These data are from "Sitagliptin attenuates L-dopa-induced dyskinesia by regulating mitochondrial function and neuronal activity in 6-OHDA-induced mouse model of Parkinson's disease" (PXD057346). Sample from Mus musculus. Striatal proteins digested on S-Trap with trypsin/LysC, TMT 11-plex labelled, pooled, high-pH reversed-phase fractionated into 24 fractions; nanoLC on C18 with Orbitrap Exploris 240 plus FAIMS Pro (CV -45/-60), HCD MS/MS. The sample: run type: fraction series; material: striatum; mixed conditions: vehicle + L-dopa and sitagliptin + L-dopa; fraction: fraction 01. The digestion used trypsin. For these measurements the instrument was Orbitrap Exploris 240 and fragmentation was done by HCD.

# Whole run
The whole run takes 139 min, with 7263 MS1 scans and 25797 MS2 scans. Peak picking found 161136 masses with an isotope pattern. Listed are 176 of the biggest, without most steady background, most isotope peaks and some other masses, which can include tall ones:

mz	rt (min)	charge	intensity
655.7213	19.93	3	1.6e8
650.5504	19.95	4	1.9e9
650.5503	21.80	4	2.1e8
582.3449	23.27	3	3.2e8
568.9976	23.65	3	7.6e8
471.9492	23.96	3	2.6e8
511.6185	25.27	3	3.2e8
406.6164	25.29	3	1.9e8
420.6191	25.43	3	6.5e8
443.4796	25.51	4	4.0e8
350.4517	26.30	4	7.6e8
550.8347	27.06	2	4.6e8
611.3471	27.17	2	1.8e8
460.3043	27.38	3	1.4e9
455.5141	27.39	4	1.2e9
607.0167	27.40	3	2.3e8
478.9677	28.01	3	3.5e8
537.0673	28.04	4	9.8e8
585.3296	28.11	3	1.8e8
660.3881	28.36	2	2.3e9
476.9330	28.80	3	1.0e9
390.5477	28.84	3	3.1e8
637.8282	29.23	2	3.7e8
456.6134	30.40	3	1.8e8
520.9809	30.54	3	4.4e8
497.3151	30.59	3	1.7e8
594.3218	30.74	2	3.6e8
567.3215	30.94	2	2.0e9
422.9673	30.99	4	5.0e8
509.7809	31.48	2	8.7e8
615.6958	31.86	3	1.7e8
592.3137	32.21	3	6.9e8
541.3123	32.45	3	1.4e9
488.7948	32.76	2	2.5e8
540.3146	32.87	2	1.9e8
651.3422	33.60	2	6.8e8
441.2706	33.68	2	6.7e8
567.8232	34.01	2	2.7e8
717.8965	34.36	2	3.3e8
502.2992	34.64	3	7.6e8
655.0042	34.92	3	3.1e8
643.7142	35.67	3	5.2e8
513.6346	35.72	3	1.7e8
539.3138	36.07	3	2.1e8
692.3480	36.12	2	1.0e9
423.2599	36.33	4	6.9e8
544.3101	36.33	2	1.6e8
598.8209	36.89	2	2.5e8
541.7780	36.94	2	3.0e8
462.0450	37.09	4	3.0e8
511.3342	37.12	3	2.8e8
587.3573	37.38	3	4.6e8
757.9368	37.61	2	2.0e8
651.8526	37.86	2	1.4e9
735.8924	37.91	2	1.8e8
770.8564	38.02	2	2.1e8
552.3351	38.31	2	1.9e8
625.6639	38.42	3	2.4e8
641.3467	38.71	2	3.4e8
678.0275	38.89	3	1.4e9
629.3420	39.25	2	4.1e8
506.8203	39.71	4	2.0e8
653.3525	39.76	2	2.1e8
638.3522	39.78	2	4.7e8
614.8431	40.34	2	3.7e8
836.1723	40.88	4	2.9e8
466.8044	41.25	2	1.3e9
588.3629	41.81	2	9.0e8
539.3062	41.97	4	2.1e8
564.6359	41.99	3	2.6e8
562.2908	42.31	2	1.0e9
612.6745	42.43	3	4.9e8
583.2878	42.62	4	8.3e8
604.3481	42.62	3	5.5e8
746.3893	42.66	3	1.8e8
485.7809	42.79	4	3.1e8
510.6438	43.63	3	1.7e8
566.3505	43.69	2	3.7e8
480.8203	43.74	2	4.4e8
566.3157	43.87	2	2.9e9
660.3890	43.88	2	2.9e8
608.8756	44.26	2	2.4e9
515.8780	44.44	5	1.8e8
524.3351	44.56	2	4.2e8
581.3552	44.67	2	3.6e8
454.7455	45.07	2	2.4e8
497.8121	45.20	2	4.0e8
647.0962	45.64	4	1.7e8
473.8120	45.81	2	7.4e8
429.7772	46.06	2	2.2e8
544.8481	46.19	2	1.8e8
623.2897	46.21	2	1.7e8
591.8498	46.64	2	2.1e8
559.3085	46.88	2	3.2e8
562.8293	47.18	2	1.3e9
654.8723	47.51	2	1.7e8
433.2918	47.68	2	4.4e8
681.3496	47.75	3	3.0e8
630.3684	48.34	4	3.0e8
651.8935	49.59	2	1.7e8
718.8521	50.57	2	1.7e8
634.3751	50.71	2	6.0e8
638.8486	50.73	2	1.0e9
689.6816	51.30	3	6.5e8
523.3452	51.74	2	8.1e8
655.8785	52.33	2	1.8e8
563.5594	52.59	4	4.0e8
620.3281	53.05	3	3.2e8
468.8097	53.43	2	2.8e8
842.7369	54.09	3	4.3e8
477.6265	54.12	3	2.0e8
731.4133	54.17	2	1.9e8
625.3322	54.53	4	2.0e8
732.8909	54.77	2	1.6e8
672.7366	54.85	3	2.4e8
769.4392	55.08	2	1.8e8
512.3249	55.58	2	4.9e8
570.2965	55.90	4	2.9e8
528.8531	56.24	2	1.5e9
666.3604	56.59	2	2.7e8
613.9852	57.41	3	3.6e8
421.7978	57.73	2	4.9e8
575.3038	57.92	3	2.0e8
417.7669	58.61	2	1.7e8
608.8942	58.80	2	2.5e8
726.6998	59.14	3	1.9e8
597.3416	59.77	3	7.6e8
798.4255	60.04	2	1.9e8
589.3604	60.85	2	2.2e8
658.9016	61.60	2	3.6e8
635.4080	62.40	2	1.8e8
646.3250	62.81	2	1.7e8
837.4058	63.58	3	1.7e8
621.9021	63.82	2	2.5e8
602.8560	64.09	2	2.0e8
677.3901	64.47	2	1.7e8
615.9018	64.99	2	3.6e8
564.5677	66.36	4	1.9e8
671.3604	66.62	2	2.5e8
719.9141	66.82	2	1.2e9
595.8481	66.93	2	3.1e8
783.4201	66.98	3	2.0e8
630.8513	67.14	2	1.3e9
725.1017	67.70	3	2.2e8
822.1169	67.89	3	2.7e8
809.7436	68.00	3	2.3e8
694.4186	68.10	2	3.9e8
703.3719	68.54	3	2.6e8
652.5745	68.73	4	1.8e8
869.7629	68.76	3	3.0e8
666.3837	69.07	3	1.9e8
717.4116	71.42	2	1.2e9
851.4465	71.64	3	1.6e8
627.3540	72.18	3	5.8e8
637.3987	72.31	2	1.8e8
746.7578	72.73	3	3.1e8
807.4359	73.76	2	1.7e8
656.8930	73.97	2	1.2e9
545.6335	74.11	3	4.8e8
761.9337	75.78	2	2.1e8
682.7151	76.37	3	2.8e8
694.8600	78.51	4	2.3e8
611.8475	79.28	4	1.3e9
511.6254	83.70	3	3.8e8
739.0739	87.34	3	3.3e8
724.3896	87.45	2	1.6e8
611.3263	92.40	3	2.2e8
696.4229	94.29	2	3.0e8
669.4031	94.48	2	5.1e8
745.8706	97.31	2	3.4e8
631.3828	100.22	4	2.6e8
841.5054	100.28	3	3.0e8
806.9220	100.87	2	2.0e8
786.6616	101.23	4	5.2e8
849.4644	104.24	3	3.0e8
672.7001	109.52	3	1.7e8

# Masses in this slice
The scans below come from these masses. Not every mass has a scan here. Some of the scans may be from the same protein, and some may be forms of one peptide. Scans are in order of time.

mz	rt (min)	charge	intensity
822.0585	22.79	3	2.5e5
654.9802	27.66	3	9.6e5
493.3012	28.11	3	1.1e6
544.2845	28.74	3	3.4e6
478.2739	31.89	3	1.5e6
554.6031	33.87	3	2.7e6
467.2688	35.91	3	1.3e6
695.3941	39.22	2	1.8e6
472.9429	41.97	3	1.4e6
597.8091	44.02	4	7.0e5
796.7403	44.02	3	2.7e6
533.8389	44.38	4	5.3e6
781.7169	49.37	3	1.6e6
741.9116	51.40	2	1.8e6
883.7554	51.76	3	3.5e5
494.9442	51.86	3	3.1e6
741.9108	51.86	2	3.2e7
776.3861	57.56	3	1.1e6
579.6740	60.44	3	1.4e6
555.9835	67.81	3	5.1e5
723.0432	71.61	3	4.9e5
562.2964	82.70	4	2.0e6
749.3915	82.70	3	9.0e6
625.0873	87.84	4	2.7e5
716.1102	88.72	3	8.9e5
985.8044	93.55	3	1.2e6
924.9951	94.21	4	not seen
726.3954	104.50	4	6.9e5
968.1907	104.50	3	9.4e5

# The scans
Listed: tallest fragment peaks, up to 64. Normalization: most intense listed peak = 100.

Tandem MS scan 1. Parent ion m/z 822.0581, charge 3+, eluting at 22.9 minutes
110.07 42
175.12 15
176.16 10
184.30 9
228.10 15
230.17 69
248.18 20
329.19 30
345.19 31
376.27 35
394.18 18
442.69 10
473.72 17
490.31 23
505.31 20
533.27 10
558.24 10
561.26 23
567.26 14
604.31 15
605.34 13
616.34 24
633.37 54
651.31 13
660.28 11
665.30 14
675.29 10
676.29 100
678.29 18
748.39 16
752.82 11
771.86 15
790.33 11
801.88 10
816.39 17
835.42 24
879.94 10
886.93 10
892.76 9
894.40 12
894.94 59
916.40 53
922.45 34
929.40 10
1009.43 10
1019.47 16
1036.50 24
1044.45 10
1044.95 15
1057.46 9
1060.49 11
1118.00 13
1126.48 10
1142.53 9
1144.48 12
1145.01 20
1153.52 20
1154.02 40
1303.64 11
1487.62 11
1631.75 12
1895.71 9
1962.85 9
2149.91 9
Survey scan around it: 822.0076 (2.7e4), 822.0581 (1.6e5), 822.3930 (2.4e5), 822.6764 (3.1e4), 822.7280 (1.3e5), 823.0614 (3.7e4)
Annotated peaks: 230.17 = whole tag, 345.19 = b(1), 376.27 = y(1), 473.72 = b(6)++, 505.31 = y(2), 533.27 = a(3), 561.26 = b(3), 616.34 = y(3)-NH3, 633.37 = y(3), 665.30 = b(10)++, 676.29 = b(4), 748.39 = y(4), 771.86 = b(12)++, 790.33 = b(5), 816.39 = p-NH3+++, 835.42 = y(5), 894.94 = y(14)++, 916.40 = b(15)++, 922.45 = y(6), 929.40 = b(6)-NH3, 1019.47 = y(7)-NH3, 1036.50 = y(7), 1044.95 = b(17)++, 1057.46 = b(7)-NH3, 1060.49 = y(17)++, 1144.48 = b(8)-NH3, 1303.64 = y(10)
Suggested sequence: [TMT6plex]-DSEDNRQSPAVNSSDQEK[TMT6plex] [99%]

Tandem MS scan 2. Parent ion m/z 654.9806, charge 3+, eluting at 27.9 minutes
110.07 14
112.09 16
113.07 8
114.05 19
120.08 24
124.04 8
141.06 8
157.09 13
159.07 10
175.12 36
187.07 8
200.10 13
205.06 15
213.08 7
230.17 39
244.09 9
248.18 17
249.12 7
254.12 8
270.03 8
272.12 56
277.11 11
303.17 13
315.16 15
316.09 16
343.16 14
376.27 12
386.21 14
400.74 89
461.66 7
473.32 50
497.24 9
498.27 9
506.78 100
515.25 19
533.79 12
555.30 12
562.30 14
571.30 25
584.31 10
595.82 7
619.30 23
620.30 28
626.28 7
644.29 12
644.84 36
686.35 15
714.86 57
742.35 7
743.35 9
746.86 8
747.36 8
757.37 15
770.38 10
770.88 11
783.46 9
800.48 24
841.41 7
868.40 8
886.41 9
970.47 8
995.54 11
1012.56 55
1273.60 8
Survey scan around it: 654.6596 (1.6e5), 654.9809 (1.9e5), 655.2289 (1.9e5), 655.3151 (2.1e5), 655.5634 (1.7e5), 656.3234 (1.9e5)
Annotated peaks: 112.09 = imm R-NH3, 120.08 = imm F, 157.09 = b(2), 159.07 = int DA-CO, 187.07 = int DA, 200.10 = int AQ, 205.06 = int GM[Oxidation], 213.08 = int PD, 230.17 = whole tag, 244.09 = int GDA, 249.12 = int FE-CO, 272.12 = b(3), 277.11 = int FE, 315.16 = a(4), 343.16 = b(4), 376.27 = y(1), 400.74 = y(6)++, 473.32 = y(2), 498.27 = y(8)-NH3++, 506.78 = y(8)++, 562.30 = y(9)-H2O++, 571.30 = y(9)++, 644.84 = y(10)++, 714.86 = y(12)-CH4SO++, 746.86 = y(12)++, 747.36 = y(12)++ isotope, 783.46 = y(6)-NH3, 800.48 = y(6), 995.54 = y(8)-NH3, 1012.56 = y(8)
Suggested sequence: VGDAQGM[Oxidation]FEPDGGGRPK[TMT6plex] [99%]

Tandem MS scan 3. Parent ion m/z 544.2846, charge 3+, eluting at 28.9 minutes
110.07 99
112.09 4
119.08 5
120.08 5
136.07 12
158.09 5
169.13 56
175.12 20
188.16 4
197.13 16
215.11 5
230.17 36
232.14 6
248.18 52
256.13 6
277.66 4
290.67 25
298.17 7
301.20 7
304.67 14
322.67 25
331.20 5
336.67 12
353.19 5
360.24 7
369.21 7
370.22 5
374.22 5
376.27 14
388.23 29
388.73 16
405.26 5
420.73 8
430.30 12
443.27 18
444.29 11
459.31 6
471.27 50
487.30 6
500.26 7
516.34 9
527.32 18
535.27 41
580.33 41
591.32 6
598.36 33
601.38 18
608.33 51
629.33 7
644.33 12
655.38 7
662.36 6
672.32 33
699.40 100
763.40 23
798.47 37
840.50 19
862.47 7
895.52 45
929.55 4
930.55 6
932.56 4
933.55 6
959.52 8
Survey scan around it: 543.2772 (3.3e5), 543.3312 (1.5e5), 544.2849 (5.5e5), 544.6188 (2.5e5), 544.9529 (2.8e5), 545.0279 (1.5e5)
Annotated peaks: 110.07 = imm H, 112.09 = imm R-NH3, 158.09 = y(1)-NH3, 175.12 = y(1), 215.11 = y(2)-NH3, 230.17 = whole tag, 232.14 = y(2), 298.17 = int PVT, 301.20 = b(1), 331.20 = y(3), 336.67 = b(4)++, 360.24 = a(2), 369.21 = int PVTA, 370.22 = b(2)-H2O, 388.23 = b(2), 444.29 = y(4), 471.27 = b(3)-CH4SO, 527.32 = y(5)-CH4SO, 535.27 = b(3), 591.32 = y(5), 598.36 = y(6)-CH4SO, 608.33 = b(4)-CH4SO, 629.33 = int PVTAM[Oxidation]L, 644.33 = a(4), 662.36 = y(6), 672.32 = b(4), 699.40 = y(7)-CH4SO, 763.40 = y(7), 798.47 = y(8)-CH4SO, 862.47 = y(8), 895.52 = y(9)-CH4SO, 959.52 = y(9)
Suggested sequence: [TMT6plex]-ASM[Oxidation]HPVTAM[Oxidation]LVGR [99%]

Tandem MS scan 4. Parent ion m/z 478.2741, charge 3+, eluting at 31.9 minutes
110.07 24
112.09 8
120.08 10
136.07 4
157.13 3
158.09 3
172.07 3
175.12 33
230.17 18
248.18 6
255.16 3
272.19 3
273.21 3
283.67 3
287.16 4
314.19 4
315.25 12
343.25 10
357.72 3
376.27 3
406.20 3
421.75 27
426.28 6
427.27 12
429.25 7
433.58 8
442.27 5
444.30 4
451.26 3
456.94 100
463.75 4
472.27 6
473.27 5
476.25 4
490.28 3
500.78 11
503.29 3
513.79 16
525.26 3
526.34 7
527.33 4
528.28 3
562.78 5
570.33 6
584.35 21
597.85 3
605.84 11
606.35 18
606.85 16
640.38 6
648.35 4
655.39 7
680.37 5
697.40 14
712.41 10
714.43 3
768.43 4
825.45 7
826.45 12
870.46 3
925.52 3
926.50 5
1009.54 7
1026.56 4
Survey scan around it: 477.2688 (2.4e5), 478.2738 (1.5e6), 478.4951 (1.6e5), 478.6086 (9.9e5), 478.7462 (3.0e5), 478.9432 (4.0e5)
Annotated peaks: 112.09 = imm R-NH3, 158.09 = y(1)-NH3, 175.12 = y(1), 230.17 = whole tag, 272.19 = y(4)++, 314.19 = y(2)-NH3, 315.25 = a(1), 343.25 = b(1), 357.72 = y(6)++, 421.75 = y(8)++, 426.28 = y(3)-H2O, 427.27 = y(3)-NH3, 444.30 = y(3), 456.94 = p-CH4SO+++, 463.75 = y(9)-NH3++, 472.27 = y(9)++, 490.28 = b(2), 526.34 = y(4)-NH3, 527.33 = b(3)-CH4SO, 584.35 = b(4)-CH4SO, 640.38 = y(5)-NH3, 648.35 = b(4), 655.39 = b(5)-CH4SO, 697.40 = y(6)-NH3, 712.41 = b(6)-CH4SO, 714.43 = y(6), 768.43 = y(7)-NH3, 825.45 = y(8)-NH3, 826.45 = b(7)-CH4SO, 925.52 = y(9)-H2O, 926.50 = y(9)-NH3, 1026.56 = y(10)-CH4SO
Suggested sequence: [TMT6plex]-LM[Oxidation]TGAGNVLRR [99%]

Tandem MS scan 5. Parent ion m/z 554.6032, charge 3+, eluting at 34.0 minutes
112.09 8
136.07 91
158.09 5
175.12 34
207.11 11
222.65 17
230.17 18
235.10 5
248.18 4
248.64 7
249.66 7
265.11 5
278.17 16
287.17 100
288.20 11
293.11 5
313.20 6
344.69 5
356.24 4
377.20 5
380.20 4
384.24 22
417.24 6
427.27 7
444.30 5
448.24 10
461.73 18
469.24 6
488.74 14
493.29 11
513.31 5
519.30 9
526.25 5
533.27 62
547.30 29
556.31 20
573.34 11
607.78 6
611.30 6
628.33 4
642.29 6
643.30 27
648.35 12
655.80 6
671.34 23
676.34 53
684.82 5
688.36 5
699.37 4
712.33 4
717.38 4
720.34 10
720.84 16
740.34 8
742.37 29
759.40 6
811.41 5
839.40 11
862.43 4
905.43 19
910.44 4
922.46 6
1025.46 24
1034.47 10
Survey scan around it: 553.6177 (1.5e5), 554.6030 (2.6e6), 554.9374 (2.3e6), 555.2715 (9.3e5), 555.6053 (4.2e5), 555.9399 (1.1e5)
Annotated peaks: 112.09 = imm R-NH3, 136.07 = imm Y, 158.09 = y(1)-NH3, 175.12 = y(1), 207.11 = int AY-CO, 222.65 = y(3)++, 230.17 = whole tag, 235.10 = int AY, 265.11 = int YE-CO, 278.17 = y(4)-H2O++, 287.17 = y(4)++, 288.20 = y(2), 293.11 = int YE, 344.69 = y(5)++, 377.20 = b(1), 380.20 = y(6)++, 384.24 = b(2)-CH4SO, 427.27 = y(3)-NH3, 444.30 = y(3), 448.24 = b(2), 461.73 = y(7)++, 526.25 = y(8)++, 533.27 = p-CH4SO+++, 547.30 = b(3)-CH4SO, 556.31 = y(4)-NH3, 573.34 = y(4), 607.78 = y(9)++, 611.30 = b(3), 643.30 = y(10)++, 671.34 = y(5)-NH3, 676.34 = b(4)-CH4SO, 688.36 = y(5), 740.34 = b(4), 742.37 = y(6)-NH3, 759.40 = y(6), 839.40 = b(5)-CH4SO, 905.43 = y(7)-NH3, 910.44 = b(6)-CH4SO, 922.46 = y(7), 1025.46 = b(7)-CH4SO, 1034.47 = y(8)-NH3
Suggested sequence: [TMT6plex]-M[Oxidation]AYEYADERLR [99%]

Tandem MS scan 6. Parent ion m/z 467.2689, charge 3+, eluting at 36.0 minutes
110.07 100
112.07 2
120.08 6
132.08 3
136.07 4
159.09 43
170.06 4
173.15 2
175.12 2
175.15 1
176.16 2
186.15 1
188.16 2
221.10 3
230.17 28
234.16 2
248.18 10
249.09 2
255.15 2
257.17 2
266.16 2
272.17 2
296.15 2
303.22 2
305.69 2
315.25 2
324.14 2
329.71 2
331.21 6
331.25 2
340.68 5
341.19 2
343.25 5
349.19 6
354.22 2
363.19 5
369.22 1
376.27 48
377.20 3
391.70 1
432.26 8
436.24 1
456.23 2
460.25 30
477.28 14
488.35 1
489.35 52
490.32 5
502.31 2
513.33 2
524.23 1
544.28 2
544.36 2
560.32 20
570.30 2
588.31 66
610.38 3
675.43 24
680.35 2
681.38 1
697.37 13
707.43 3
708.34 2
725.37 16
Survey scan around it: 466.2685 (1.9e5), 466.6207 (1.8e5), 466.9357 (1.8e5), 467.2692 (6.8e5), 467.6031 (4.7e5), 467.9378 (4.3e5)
Annotated peaks: 110.07 = imm H, 159.09 = imm W, 230.17 = whole tag, 296.15 = int HW-CO, 303.22 = a(1), 324.14 = int HW, 329.71 = y(3)-NH3++, 331.21 = b(1), 363.19 = b(4)++, 376.27 = y(1), 432.26 = a(2), 456.23 = b(5)++, 460.25 = b(2), 489.35 = y(2), 560.32 = a(3), 570.30 = b(3)-H2O, 588.31 = b(3), 675.43 = y(3), 697.37 = a(4), 708.34 = b(4)-NH3, 725.37 = b(4)
Suggested sequence: [TMT6plex]-TEQHWLK[TMT6plex] [99%]

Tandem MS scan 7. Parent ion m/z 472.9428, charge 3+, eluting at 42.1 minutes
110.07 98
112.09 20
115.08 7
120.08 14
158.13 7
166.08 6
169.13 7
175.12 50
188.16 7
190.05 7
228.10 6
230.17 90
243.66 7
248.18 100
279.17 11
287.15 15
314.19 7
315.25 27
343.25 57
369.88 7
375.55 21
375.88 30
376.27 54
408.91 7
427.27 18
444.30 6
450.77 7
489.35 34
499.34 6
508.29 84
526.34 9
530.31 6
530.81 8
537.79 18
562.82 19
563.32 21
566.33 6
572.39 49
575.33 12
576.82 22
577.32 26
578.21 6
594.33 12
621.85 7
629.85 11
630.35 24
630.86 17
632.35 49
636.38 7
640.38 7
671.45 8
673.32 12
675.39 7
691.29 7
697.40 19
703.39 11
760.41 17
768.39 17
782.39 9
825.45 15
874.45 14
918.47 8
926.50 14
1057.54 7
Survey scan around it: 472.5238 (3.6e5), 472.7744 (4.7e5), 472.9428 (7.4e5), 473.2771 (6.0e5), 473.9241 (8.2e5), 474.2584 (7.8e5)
Compared with scan 4, the neutral mass is about 15.99 Da lighter. Recurring here: scan 4's b(1), y(1) and y(3). Shifted by that mass: that scan's b(4) to 632.35.
Annotated peaks: 112.09 = imm R-NH3, 175.12 = y(1), 230.17 = whole tag, 314.19 = y(2)-NH3, 315.25 = a(1), 343.25 = b(1), 427.27 = y(3)-NH3, 444.30 = y(3), 526.34 = y(4)-NH3, 537.79 = y(10)++, 575.33 = b(3), 621.85 = b(10)++, 632.35 = b(4), 640.38 = y(5)-NH3, 675.39 = a(5), 697.40 = y(6)-NH3, 703.39 = b(5), 760.41 = b(6), 825.45 = y(8)-NH3, 874.45 = b(7), 926.50 = y(9)-NH3, 1057.54 = y(10)-NH3
Suggested sequence: [TMT6plex]-LMTGAGNVLRR [99%]

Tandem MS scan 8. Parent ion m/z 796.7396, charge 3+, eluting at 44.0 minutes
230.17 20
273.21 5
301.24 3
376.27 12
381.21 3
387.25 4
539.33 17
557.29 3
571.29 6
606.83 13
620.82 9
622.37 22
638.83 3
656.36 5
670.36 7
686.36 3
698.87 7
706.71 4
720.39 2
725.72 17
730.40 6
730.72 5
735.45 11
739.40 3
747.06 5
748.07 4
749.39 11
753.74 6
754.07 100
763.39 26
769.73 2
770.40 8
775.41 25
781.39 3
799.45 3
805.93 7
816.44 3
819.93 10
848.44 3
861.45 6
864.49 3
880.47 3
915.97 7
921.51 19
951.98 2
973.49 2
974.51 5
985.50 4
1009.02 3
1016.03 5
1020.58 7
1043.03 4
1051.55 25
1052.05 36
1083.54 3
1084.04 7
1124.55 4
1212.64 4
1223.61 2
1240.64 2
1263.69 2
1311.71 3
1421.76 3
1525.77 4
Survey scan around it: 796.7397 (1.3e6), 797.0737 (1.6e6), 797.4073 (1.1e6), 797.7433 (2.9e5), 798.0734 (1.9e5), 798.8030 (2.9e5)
Annotated peaks: 230.17 = whole tag, 376.27 = y(1), 539.33 = y(2), 622.37 = y(3)-CH4SO, 686.36 = y(3), 735.45 = y(4)-CH4SO, 775.41 = p-CH4SO+++, 799.45 = y(4), 864.49 = y(5)-CH4SO, 921.51 = y(6)-CH4SO, 985.50 = y(6), 1020.58 = y(7)-CH4SO, 1240.64 = b(10)-CH4SO, 1263.69 = y(10)-CH4SO, 1421.76 = y(12)-CH4SO, 1525.77 = b(13)-CH4SO
Suggested sequence: [TMT6plex]-M[Oxidation]QNQRGTGSVVGELM[Oxidation]YK[TMT6plex] [90%]

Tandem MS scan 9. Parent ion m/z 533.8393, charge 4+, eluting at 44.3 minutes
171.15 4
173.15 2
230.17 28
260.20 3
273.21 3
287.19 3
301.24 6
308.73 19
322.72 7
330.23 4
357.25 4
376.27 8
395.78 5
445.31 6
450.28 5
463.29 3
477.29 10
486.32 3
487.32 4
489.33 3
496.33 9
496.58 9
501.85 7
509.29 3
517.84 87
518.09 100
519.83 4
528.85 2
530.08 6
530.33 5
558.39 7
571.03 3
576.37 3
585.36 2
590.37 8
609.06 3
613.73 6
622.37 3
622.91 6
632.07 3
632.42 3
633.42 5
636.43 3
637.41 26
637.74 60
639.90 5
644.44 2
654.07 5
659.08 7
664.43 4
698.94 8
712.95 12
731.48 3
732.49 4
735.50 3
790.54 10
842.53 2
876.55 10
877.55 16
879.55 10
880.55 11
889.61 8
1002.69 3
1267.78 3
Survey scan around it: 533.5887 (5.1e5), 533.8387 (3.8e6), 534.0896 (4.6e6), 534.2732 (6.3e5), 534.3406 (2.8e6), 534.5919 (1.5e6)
Annotated peaks: 230.17 = whole tag, 287.19 = b(1), 322.72 = b(2)++, 376.27 = y(1), 395.78 = y(3)++, 445.31 = y(4)++, 501.85 = y(5)++, 509.29 = b(5)++, 517.84 = p-CH4SO++++, 518.09 = p-CH4SO++++ isotope, 558.39 = y(6)++, 622.37 = b(7)++, 622.91 = y(7)++, 644.44 = b(2), 790.54 = y(3), 889.61 = y(4), 1002.69 = y(5)
Suggested sequence: [TMT6plex]-GK[TMT6plex]PM[Oxidation]ELIVGK[TMT6plex]K[TMT6plex] [90%]

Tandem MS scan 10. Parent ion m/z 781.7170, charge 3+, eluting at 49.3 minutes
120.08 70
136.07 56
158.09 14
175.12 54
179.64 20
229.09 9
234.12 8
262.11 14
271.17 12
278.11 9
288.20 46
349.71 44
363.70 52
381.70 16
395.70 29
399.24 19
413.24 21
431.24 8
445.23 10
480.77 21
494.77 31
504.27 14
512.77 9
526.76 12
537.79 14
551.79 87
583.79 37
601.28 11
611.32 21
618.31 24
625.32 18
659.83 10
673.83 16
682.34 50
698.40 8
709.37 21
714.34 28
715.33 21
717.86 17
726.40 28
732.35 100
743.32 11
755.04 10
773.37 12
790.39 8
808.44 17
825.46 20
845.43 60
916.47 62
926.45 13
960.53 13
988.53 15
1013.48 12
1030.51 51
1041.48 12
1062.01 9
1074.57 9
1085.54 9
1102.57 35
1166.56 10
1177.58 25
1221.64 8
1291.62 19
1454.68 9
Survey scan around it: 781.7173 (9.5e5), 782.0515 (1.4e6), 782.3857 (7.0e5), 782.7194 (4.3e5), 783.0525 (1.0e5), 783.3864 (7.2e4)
Annotated peaks: 120.08 = imm F, 136.07 = imm Y, 158.09 = y(1)-NH3, 175.12 = y(1), 229.09 = int NN, 234.12 = int NF-CO, 262.11 = int NF, 271.17 = y(2)-NH3, 278.11 = int YN, 288.20 = y(2), 395.70 = b(4)++, 445.23 = b(5)++, 504.27 = y(4), 526.76 = b(6)++, 583.79 = b(7)++, 601.28 = y(5)-NH3, 618.31 = y(5), 714.34 = b(9)++, 715.33 = y(6)-NH3, 726.40 = b(4)-CH4SO, 732.35 = y(6), 773.37 = b(4)-NH3, 790.39 = b(4), 825.46 = b(5)-CH4SO, 845.43 = y(7), 916.47 = y(8), 988.53 = b(6)-CH4SO, 1013.48 = y(9)-NH3, 1030.51 = y(9), 1102.57 = b(7)-CH4SO, 1166.56 = b(7), 1177.58 = y(10), 1291.62 = y(11), 1454.68 = y(12)
Suggested sequence: [TMT6plex]-RM[Oxidation]QEVYNFNAINNSEIR [99%]

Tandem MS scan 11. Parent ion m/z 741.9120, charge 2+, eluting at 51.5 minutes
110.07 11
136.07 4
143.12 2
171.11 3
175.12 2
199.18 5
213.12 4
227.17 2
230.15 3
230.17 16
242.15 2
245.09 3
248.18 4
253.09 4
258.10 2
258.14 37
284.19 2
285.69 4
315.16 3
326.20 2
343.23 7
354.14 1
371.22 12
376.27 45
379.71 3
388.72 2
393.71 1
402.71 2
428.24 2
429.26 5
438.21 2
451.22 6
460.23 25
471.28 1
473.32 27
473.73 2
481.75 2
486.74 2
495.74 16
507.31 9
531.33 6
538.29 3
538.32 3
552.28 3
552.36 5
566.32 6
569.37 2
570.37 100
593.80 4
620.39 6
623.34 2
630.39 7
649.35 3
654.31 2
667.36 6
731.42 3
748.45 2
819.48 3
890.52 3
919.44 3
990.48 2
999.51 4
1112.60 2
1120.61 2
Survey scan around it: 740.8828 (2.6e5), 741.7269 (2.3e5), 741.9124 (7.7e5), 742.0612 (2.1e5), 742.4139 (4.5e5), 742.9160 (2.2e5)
Annotated peaks: 143.12 = int GI-CO, 171.11 = int GI, 199.18 = int II-CO, 227.17 = int II, 230.15 = a(3), 230.17 = whole tag, 242.15 = int IGA, 258.10 = int GAE, 258.14 = b(3), 284.19 = int GII, 343.23 = a(4), 371.22 = b(4), 376.27 = y(1), 473.32 = y(2), 552.36 = y(3)-H2O, 570.37 = y(3), 999.51 = y(8), 1112.60 = y(9)
Suggested sequence: SGIIIGAEGDPPK[TMT6plex] [99%]

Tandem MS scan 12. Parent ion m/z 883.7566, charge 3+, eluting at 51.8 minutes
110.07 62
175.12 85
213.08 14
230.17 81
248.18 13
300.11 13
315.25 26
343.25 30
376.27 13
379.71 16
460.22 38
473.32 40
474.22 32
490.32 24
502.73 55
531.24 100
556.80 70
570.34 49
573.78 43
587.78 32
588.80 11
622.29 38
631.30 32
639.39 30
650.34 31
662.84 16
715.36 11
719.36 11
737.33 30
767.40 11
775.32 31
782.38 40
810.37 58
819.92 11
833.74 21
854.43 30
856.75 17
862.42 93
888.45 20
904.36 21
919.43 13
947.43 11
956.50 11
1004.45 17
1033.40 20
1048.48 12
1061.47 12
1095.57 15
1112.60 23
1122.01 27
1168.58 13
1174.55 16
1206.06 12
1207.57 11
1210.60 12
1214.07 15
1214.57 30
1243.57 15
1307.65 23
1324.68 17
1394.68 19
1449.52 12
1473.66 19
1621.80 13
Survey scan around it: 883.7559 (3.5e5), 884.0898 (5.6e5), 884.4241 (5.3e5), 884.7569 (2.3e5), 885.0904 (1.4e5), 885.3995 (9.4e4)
Annotated peaks: 110.07 = imm H, 175.12 = y(1), 230.17 = whole tag, 300.11 = int SPD, 315.25 = a(1), 343.25 = b(1), 474.22 = b(5)++, 490.32 = b(2), 502.73 = b(6)++, 531.24 = b(7)++, 556.80 = y(9)-CH4SO++, 587.78 = b(8)++, 588.80 = y(9)++, 622.29 = b(9)-H2O++, 631.30 = b(9)++, 650.34 = b(3), 737.33 = b(11)++, 782.38 = a(4), 810.37 = b(4), 862.42 = p-CH4SO+++, 919.43 = a(5), 947.43 = b(5), 1004.45 = b(6), 1061.47 = b(7), 1112.60 = y(9)-CH4SO, 1174.55 = b(8), 1243.57 = b(9)-H2O, 1324.68 = y(11)-CH4SO, 1473.66 = b(11)
Suggested sequence: [TMT6plex]-IFC[Carbamidomethyl]C[Carbamidomethyl]HGGLSPDLQSM[Oxidation]EQIRR [99%]

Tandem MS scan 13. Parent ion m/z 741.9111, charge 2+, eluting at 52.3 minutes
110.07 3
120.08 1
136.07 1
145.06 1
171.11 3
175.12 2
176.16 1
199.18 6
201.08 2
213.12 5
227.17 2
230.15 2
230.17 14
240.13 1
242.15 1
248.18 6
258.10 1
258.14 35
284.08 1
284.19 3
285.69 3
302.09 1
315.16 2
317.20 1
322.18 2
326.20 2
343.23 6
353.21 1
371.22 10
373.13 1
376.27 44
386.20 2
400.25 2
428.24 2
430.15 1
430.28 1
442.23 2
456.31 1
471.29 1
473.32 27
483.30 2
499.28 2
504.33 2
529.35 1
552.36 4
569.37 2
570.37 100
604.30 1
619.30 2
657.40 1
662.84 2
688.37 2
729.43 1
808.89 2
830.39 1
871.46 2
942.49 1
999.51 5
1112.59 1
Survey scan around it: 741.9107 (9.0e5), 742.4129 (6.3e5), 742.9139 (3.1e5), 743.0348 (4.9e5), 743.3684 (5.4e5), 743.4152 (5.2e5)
Same precursor as scan 11. Recurring here: that scan's b(3), b(4), y(1), y(2), y(3), y(8) and y(9).
Annotated peaks: 145.06 = b(2), 171.11 = int GI, 199.18 = int II-CO, 201.08 = int AE, 227.17 = int II, 230.15 = a(3), 230.17 = whole tag, 240.13 = b(3)-H2O, 242.15 = int IGA, 258.10 = int GAE, 258.14 = b(3), 284.08 = int EGD-H2O, 284.19 = int GII, 302.09 = int EGD, 343.23 = a(4), 353.21 = b(4)-H2O, 371.22 = b(4), 373.13 = int AEGD, 376.27 = y(1), 473.32 = y(2), 552.36 = y(3)-H2O, 570.37 = y(3), 871.46 = y(6), 942.49 = y(7), 999.51 = y(8), 1112.59 = y(9)
Suggested sequence: SGIIIGAEGDPPK[TMT6plex] [99%]

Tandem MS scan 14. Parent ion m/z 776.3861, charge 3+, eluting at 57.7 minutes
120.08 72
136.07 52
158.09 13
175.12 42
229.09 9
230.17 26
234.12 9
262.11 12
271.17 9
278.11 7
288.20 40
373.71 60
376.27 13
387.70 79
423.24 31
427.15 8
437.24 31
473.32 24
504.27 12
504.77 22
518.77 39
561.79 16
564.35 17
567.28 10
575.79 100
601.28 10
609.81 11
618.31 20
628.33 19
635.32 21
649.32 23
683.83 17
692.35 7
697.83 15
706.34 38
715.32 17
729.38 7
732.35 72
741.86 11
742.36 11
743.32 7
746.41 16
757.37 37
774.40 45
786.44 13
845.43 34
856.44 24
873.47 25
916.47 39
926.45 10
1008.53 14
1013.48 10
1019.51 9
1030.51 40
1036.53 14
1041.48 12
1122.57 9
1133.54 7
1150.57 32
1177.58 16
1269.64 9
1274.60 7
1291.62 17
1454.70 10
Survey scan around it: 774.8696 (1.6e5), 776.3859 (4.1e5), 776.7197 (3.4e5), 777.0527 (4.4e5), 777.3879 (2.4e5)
Compared with scan 10, the neutral mass is about 15.99 Da lighter. The peaks in common include that scan's y(2), y(4), y(5), y(6), y(8), y(9), y(10) and y(11). Shifted by that mass, divided by the ion's charge: that scan's b(4) to 774.40, b(4)++ to 387.70, b(5)++ to 437.24, b(6)++ to 518.77, b(7) to 1150.57.
Annotated peaks: 120.08 = imm F, 136.07 = imm Y, 158.09 = y(1)-NH3, 175.12 = y(1), 229.09 = int NN, 230.17 = whole tag, 234.12 = int NF-CO, 262.11 = int NF, 271.17 = y(2)-NH3, 278.11 = int YN, 288.20 = y(2), 387.70 = b(4)++, 437.24 = b(5)++, 504.27 = y(4), 518.77 = b(6)++, 567.28 = b(7)-NH3++, 575.79 = b(7)++, 601.28 = y(5)-NH3, 618.31 = y(5), 628.33 = b(3)-NH3, 649.32 = b(8)++, 697.83 = b(9)-NH3++, 706.34 = b(9)++, 715.32 = y(6)-NH3, 732.35 = y(6), 741.86 = b(10)++, 742.36 = b(10)++ isotope, 746.41 = a(4), 757.37 = b(4)-NH3, 774.40 = b(4), 856.44 = b(5)-NH3, 873.47 = b(5), 916.47 = y(8), 1008.53 = a(6), 1013.48 = y(9)-NH3, 1019.51 = b(6)-NH3, 1030.51 = y(9), 1036.53 = b(6), 1122.57 = a(7), 1133.54 = b(7)-NH3, 1150.57 = b(7), 1177.58 = y(10), 1274.60 = y(11)-NH3, 1291.62 = y(11)
Suggested sequence: [TMT6plex]-RMQEVYNFNAINNSEIR [99%]

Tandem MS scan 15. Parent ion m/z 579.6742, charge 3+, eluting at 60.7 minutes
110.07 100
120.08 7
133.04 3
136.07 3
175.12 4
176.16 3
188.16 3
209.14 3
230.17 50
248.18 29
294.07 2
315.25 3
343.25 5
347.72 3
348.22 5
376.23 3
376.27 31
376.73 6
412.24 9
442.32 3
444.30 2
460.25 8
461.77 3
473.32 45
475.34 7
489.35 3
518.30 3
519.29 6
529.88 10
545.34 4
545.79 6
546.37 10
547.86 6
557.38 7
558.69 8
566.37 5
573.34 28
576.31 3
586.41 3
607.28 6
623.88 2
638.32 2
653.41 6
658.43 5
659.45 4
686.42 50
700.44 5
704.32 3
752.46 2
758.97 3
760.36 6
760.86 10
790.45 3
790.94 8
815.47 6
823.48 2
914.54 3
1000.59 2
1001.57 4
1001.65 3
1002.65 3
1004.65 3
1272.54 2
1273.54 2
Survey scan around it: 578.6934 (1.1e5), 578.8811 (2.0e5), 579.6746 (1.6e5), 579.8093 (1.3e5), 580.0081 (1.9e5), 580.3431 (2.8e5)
Annotated peaks: 110.07 = imm H, 230.17 = whole tag, 376.27 = y(1), 412.24 = b(5)++, 460.25 = b(2), 461.77 = b(6)++, 473.32 = y(2), 519.29 = b(7)++, 545.34 = a(3), 573.34 = b(3), 576.31 = b(8)++, 586.41 = y(3), 658.43 = a(4), 686.42 = b(4), 700.44 = y(4), 815.47 = y(5), 823.48 = b(5), 914.54 = y(6)
Suggested sequence: [TMT6plex]-ETLLHVDNLPK[TMT6plex] [99%]

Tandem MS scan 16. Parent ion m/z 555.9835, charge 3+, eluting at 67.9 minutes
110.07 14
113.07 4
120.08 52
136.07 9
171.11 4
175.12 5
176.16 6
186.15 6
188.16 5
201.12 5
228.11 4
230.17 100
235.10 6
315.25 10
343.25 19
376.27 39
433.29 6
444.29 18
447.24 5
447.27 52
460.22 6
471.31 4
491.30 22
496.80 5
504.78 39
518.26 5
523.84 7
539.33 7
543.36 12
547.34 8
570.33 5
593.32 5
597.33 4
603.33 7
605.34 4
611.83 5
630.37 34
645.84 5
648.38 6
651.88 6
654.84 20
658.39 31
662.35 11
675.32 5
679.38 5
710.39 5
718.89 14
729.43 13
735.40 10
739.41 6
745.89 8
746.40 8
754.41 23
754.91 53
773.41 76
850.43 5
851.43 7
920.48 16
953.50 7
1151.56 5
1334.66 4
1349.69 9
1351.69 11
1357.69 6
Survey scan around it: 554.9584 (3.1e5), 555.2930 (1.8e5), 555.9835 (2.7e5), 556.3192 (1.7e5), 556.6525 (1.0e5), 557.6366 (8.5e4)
Annotated peaks: 120.08 = imm F, 201.12 = int TV, 230.17 = whole tag, 315.25 = a(1), 343.25 = b(1), 376.27 = y(1), 444.29 = b(2), 447.27 = y(5)++, 491.30 = y(2), 504.78 = y(6)++, 518.26 = int DFVR, 543.36 = b(3), 611.83 = y(8)++, 630.37 = y(3)-NH3, 645.84 = b(9)++, 658.39 = b(4), 662.35 = y(9)++, 729.43 = y(4)-NH3, 773.41 = b(5), 920.48 = b(6)
Suggested sequence: [TMT6plex]-LTVN[Deamidated]DFVRDK[TMT6plex] [99%]

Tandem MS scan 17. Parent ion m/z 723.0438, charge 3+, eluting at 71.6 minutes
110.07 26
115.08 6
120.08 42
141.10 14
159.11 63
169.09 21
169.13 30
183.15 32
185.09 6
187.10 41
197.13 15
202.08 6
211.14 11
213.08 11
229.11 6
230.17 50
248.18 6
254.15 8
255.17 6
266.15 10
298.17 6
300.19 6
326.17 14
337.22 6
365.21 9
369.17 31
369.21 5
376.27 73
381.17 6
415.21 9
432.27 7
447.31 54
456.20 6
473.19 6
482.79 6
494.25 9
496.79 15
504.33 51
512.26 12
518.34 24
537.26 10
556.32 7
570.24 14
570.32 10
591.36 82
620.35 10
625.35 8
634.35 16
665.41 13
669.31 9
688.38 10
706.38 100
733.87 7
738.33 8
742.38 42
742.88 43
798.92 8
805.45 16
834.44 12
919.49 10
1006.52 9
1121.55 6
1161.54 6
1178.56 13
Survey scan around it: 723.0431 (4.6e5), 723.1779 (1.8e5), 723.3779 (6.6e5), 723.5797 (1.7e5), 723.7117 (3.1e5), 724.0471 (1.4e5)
Annotated peaks: 159.11 = a(2), 169.09 = b(2)-H2O, 169.13 = int PV-CO, 183.15 = int PI-CO, 185.09 = int DP-CO, 187.10 = b(2), 197.13 = int PV, 202.08 = int SN, 211.14 = int PI, 213.08 = int DP, 229.11 = int ID, 230.17 = whole tag, 254.15 = int PVG, 266.15 = int PAP, 300.19 = b(3), 326.17 = int IDP, 365.21 = int PAPV, 369.17 = int PVGD, 376.27 = y(1), 415.21 = b(4), 447.31 = y(2), 456.20 = int PVGDS, 494.25 = b(5)-H2O, 504.33 = y(3), 512.26 = b(5), 537.26 = int PAPVGD, 570.24 = int PVGDSN, 591.36 = y(4), 625.35 = b(6), 688.38 = y(5)-H2O, 706.38 = y(5), 805.45 = y(6), 919.49 = y(7), 1006.52 = y(8), 1121.55 = y(9), 1161.54 = y(10)-NH3, 1178.56 = y(10)
Suggested sequence: SVIDPIPAPVGDSNVDSGAK[TMT6plex] [99%]

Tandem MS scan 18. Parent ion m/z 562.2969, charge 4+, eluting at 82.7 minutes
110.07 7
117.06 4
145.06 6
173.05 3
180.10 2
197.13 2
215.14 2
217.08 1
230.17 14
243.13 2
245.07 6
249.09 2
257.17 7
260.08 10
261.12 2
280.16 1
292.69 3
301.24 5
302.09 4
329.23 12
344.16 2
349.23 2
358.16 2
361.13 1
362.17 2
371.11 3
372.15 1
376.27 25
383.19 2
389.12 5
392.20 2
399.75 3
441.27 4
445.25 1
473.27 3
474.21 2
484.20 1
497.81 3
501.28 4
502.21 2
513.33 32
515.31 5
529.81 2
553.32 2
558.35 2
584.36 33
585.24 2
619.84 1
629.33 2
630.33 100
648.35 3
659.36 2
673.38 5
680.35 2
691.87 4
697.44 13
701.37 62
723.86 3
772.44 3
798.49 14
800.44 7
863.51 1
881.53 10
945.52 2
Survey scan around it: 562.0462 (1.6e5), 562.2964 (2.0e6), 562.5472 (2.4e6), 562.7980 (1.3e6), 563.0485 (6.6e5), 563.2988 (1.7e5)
Annotated peaks: 110.07 = imm H, 117.06 = int SG-CO, 145.06 = int SG, 173.05 = int GD, 197.13 = int TL-H2O, 215.14 = int TL, 217.08 = int DE-CO, 230.17 = whole tag, 243.13 = int EL, 245.07 = int DE, 249.09 = int M[Oxidation]T, 257.17 = y(2)++, 260.08 = int SGD, 261.12 = int LM[Oxidation], 292.69 = y(3)++, 301.24 = a(1), 302.09 = int GDE, 329.23 = b(1), 344.16 = int LM[Oxidation]T-H2O, 349.23 = y(4)++, 358.16 = int DEL, 362.17 = int LM[Oxidation]T, 376.27 = y(1), 389.12 = int SGDE, 399.75 = y(5)++, 441.27 = y(6)-CH4SO++, 473.27 = y(6)++, 497.81 = y(7)-CH4SO++, 513.33 = y(2), 515.31 = b(2), 529.81 = y(7)++, 584.36 = y(3), 630.33 = b(3), 648.35 = y(10)-CH4SO++, 673.38 = a(4), 680.35 = y(10)++, 691.87 = y(11)-CH4SO++, 697.44 = y(4), 701.37 = b(4), 723.86 = y(11)++, 772.44 = a(5), 798.49 = y(5), 800.44 = b(5), 881.53 = y(6)-CH4SO, 945.52 = y(6)
Suggested sequence: [TMT6plex]-VWDAVSGDELM[Oxidation]TLAHK[TMT6plex] [99%]

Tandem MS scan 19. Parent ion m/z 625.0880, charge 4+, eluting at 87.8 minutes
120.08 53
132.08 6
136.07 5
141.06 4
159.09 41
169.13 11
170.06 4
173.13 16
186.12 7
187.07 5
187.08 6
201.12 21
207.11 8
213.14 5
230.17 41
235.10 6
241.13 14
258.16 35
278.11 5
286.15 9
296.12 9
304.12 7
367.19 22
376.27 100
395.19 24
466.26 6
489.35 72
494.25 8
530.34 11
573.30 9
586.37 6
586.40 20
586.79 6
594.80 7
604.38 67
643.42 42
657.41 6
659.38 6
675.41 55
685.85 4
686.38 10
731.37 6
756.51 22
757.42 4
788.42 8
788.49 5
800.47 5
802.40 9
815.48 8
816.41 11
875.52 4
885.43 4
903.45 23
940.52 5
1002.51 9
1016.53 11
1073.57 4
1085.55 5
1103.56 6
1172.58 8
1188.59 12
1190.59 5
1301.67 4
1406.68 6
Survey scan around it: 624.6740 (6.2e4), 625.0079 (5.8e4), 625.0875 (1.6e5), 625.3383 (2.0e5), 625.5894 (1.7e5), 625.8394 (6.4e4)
Annotated peaks: 120.08 = imm F, 159.09 = imm W, 173.13 = int VT-CO, 187.07 = int AD, 201.12 = int VT, 207.11 = int SF-CO, 230.17 = whole tag, 235.10 = int SF, 258.16 = a(2), 286.15 = b(2), 376.27 = y(1), 489.35 = y(2), 530.34 = int TAK[TMT6plex], 586.37 = y(3)-H2O, 594.80 = b(8)++, 604.38 = y(3), 657.41 = y(4)-H2O, 659.38 = int TAK[TMT6plex]E, 675.41 = y(4), 685.85 = b(10)-H2O++, 731.37 = int K[TMT6plex]EED, 788.49 = y(5), 815.48 = b(5), 875.52 = y(6), 903.45 = b(14)-NH3++, 1073.57 = b(7), 1188.59 = b(8), 1301.67 = b(9)
Suggested sequence: WVTAK[TMT6plex]EEDLSSFSIADLK[TMT6plex] [99%]

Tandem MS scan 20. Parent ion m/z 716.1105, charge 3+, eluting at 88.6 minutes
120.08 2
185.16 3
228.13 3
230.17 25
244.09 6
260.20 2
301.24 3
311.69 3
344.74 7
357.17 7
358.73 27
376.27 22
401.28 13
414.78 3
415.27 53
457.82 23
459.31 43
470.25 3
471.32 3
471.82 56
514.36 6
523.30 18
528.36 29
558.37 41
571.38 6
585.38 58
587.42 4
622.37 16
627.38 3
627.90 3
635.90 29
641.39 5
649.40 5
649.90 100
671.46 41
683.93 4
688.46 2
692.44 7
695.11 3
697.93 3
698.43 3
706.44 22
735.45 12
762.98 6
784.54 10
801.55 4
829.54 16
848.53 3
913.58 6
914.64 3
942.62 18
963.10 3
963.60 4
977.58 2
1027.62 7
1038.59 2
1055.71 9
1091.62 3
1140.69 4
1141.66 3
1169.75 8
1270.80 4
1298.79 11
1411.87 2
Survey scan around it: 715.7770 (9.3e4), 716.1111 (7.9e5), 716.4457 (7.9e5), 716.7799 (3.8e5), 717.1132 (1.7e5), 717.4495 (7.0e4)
Annotated peaks: 228.13 = int IN, 230.17 = whole tag, 244.09 = int NE, 311.69 = y(3)++, 357.17 = int INE, 358.73 = b(2)++, 376.27 = y(1), 415.27 = b(3)++, 459.31 = y(2)-CH4SO, 470.25 = int IINE, 471.82 = b(4)++, 523.30 = y(2), 528.36 = b(5)++, 558.37 = y(3)-CH4SO, 585.38 = b(6)++, 587.42 = b(1), 622.37 = y(3), 641.39 = b(7)-NH3++, 649.90 = b(7)++, 671.46 = y(4)-CH4SO, 688.46 = a(2), 697.93 = b(8)-NH3++, 698.43 = b(8)-NH3++ isotope, 706.44 = b(8)++, 735.45 = y(4), 762.98 = b(9)++, 784.54 = y(5)-CH4SO, 801.55 = a(3), 829.54 = b(3), 848.53 = y(5), 913.58 = y(6)-CH4SO, 942.62 = b(4), 977.58 = y(6), 1027.62 = y(7)-CH4SO, 1055.71 = b(5), 1091.62 = y(7), 1140.69 = y(8)-CH4SO, 1169.75 = b(6), 1270.80 = a(7), 1298.79 = b(7), 1411.87 = b(8)
Suggested sequence: [TMT6plex]-K[TMT6plex]ELIINEILVM[Oxidation]K[TMT6plex] [99%]

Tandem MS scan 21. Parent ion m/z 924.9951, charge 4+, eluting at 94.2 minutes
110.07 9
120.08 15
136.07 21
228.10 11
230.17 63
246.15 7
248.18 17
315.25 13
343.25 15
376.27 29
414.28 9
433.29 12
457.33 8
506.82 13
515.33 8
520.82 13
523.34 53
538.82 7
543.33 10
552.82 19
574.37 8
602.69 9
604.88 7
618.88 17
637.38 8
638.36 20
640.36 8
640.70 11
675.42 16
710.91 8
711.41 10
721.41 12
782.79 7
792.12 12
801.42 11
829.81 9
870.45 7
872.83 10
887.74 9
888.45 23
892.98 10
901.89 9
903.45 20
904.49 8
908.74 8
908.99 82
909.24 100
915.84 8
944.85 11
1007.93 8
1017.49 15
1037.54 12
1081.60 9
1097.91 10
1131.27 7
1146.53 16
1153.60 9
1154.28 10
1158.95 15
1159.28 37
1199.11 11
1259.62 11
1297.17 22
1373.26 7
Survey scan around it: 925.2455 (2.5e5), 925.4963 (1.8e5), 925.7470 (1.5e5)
Annotated peaks: 120.08 = imm F, 136.07 = imm Y, 230.17 = whole tag, 315.25 = a(1), 343.25 = b(1), 376.27 = y(1), 414.28 = b(2), 515.33 = a(3), 523.34 = y(2), 543.33 = b(3), 552.82 = b(6)++, 638.36 = y(3), 801.42 = y(4), 870.45 = y(5)-H2O, 888.45 = y(5), 908.99 = p-CH4SO++++, 909.24 = p-CH4SO++++ isotope, 1017.49 = y(6), 1146.53 = y(7), 1199.11 = y(18)++, 1259.62 = y(8), 1297.17 = y(20)++
Suggested sequence: [TMT6plex]-IAEM[Oxidation]GK[TMT6plex]PVLGENNRLEVIIEESYDFK[TMT6plex] [99%]

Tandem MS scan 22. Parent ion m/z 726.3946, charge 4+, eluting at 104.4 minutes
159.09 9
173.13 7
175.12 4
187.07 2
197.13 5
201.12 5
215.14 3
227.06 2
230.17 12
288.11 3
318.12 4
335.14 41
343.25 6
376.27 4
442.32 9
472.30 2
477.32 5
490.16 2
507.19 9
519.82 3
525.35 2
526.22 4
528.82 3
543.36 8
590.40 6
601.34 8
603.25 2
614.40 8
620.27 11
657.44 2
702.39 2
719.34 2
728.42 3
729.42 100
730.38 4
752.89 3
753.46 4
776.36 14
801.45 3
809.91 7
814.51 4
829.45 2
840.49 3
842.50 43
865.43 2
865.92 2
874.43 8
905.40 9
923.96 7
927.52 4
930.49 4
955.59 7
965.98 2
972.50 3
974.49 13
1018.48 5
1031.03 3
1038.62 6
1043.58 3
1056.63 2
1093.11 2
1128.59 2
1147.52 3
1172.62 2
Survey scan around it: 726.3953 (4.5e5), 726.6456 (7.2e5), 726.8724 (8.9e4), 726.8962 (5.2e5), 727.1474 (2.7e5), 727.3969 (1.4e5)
Annotated peaks: 173.13 = int VT-CO, 175.12 = y(1), 187.07 = int AD, 197.13 = int IT-H2O, 201.12 = int VT, 215.14 = int IT, 230.17 = whole tag, 288.11 = int TAD, 318.12 = y(2)-NH3, 335.14 = y(2), 343.25 = b(1), 442.32 = b(2), 472.30 = int NK[TMT6plex], 490.16 = y(4)-NH3, 507.19 = y(4), 525.35 = b(3)-H2O, 543.36 = b(3), 601.34 = int ENK[TMT6plex], 603.25 = y(5)-NH3, 614.40 = b(4), 620.27 = y(5), 719.34 = y(6), 729.42 = b(5), 730.38 = int ENK[TMT6plex]E, 752.89 = y(11)++, 776.36 = y(7), 809.91 = y(12)++, 814.51 = a(6), 842.50 = b(6), 865.43 = y(13)-H2O++, 865.92 = y(13)-NH3++, 874.43 = y(13)++, 905.40 = y(8), 923.96 = y(14)++, 955.59 = b(7), 965.98 = y(15)-NH3++, 974.49 = y(15)++, 1018.48 = y(9), 1031.03 = y(16)++, 1038.62 = b(8)-H2O, 1056.63 = b(8), 1147.52 = y(10)
Suggested sequence: [TMT6plex]-LVTADIITVENK[TMT6plex]ELEGVLGDC[Carbamidomethyl]R [99%]

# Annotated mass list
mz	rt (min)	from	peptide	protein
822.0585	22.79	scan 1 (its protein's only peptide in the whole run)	[TMT6plex]-DSEDNRQSPAVNSSDQEK[TMT6plex]	Relch (rests on one peptide)
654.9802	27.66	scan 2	VGDAQGM[Oxidation]FEPDGGGRPK[TMT6plex]	Slc8a2
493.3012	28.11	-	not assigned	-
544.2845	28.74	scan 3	[TMT6plex]-ASM[Oxidation]HPVTAM[Oxidation]LVGR	Lta4h
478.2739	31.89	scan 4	[TMT6plex]-LM[Oxidation]TGAGNVLRR	Slc8a2
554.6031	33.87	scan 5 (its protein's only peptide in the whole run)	[TMT6plex]-M[Oxidation]AYEYADERLR	Mrps14 (rests on one peptide)
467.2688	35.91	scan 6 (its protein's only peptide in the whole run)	[TMT6plex]-TEQHWLK[TMT6plex]	Klhdc4 (rests on one peptide)
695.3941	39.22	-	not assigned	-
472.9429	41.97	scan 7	[TMT6plex]-LMTGAGNVLRR	Slc8a2
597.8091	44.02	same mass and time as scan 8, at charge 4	[TMT6plex]-M[Oxidation]QNQRGTGSVVGELM[Oxidation]YK[TMT6plex]	Slc25a12
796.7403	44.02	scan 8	[TMT6plex]-M[Oxidation]QNQRGTGSVVGELM[Oxidation]YK[TMT6plex]	Slc25a12
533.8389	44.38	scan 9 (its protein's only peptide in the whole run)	[TMT6plex]-GK[TMT6plex]PM[Oxidation]ELIVGK[TMT6plex]K[TMT6plex]	Aip (rests on one peptide)
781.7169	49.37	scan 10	[TMT6plex]-RM[Oxidation]QEVYNFNAINNSEIR	Lta4h
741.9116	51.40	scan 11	SGIIIGAEGDPPK[TMT6plex]	Slc8a2
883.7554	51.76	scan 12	[TMT6plex]-IFC[Carbamidomethyl]C[Carbamidomethyl]HGGLSPDLQSM[Oxidation]EQIRR	Ppp1ca (or a close relative)
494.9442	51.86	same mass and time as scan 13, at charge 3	SGIIIGAEGDPPK[TMT6plex]	Slc8a2
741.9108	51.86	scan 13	SGIIIGAEGDPPK[TMT6plex]	Slc8a2
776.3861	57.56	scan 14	[TMT6plex]-RMQEVYNFNAINNSEIR	Lta4h
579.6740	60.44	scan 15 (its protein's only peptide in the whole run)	[TMT6plex]-ETLLHVDNLPK[TMT6plex]	Cntnap5b (rests on one peptide)
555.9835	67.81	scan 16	[TMT6plex]-LTVN[Deamidated]DFVRDK[TMT6plex]	Slc25a12 (or a close relative)
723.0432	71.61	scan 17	SVIDPIPAPVGDSNVDSGAK[TMT6plex]	Pak2
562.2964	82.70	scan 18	[TMT6plex]-VWDAVSGDELM[Oxidation]TLAHK[TMT6plex]	Strap
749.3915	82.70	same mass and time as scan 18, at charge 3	[TMT6plex]-VWDAVSGDELM[Oxidation]TLAHK[TMT6plex]	Strap
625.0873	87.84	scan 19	WVTAK[TMT6plex]EEDLSSFSIADLK[TMT6plex]	Lta4h
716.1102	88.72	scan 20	[TMT6plex]-K[TMT6plex]ELIINEILVM[Oxidation]K[TMT6plex]	Pak2
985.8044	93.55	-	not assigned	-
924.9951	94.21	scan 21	[TMT6plex]-IAEM[Oxidation]GK[TMT6plex]PVLGENNRLEVIIEESYDFK[TMT6plex]	Slc8a2
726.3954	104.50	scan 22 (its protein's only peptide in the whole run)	[TMT6plex]-LVTADIITVENK[TMT6plex]ELEGVLGDC[Carbamidomethyl]R	As3mt (rests on one peptide)
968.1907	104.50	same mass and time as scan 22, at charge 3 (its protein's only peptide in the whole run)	[TMT6plex]-LVTADIITVENK[TMT6plex]ELEGVLGDC[Carbamidomethyl]R	As3mt (rests on one peptide)

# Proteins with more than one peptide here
- Scans 2, 4, 7, 11, 13 and 21: 4 peptides of Sodium/calcium exchanger 2 (Slc8a2, Q8K596). These scans cover residues 266-278, 360-370, 487-503 and 645-670 of its 921 residues.
- Scans 3, 10, 14 and 19: 3 peptides of Leukotriene A-4 hydrolase (Lta4h, P24527). These scans cover residues 476-493, 520-536 and 594-606 of its 611 residues.
- Scans 8 and 16: 2 peptides of Electrogenic aspartate/glutamate antiporter SLC25A12, mitochondrial (Slc25a12, Q8BH59). These scans cover residues 354-370 and 407-416 of its 677 residues. 1 of the peptides could also come from a close relative.
- Scans 17 and 20: 2 peptides of Serine/threonine-protein kinase PAK 2 (Pak2, Q8CIN4). These scans cover residues 197-216 and 288-299 of its 524 residues.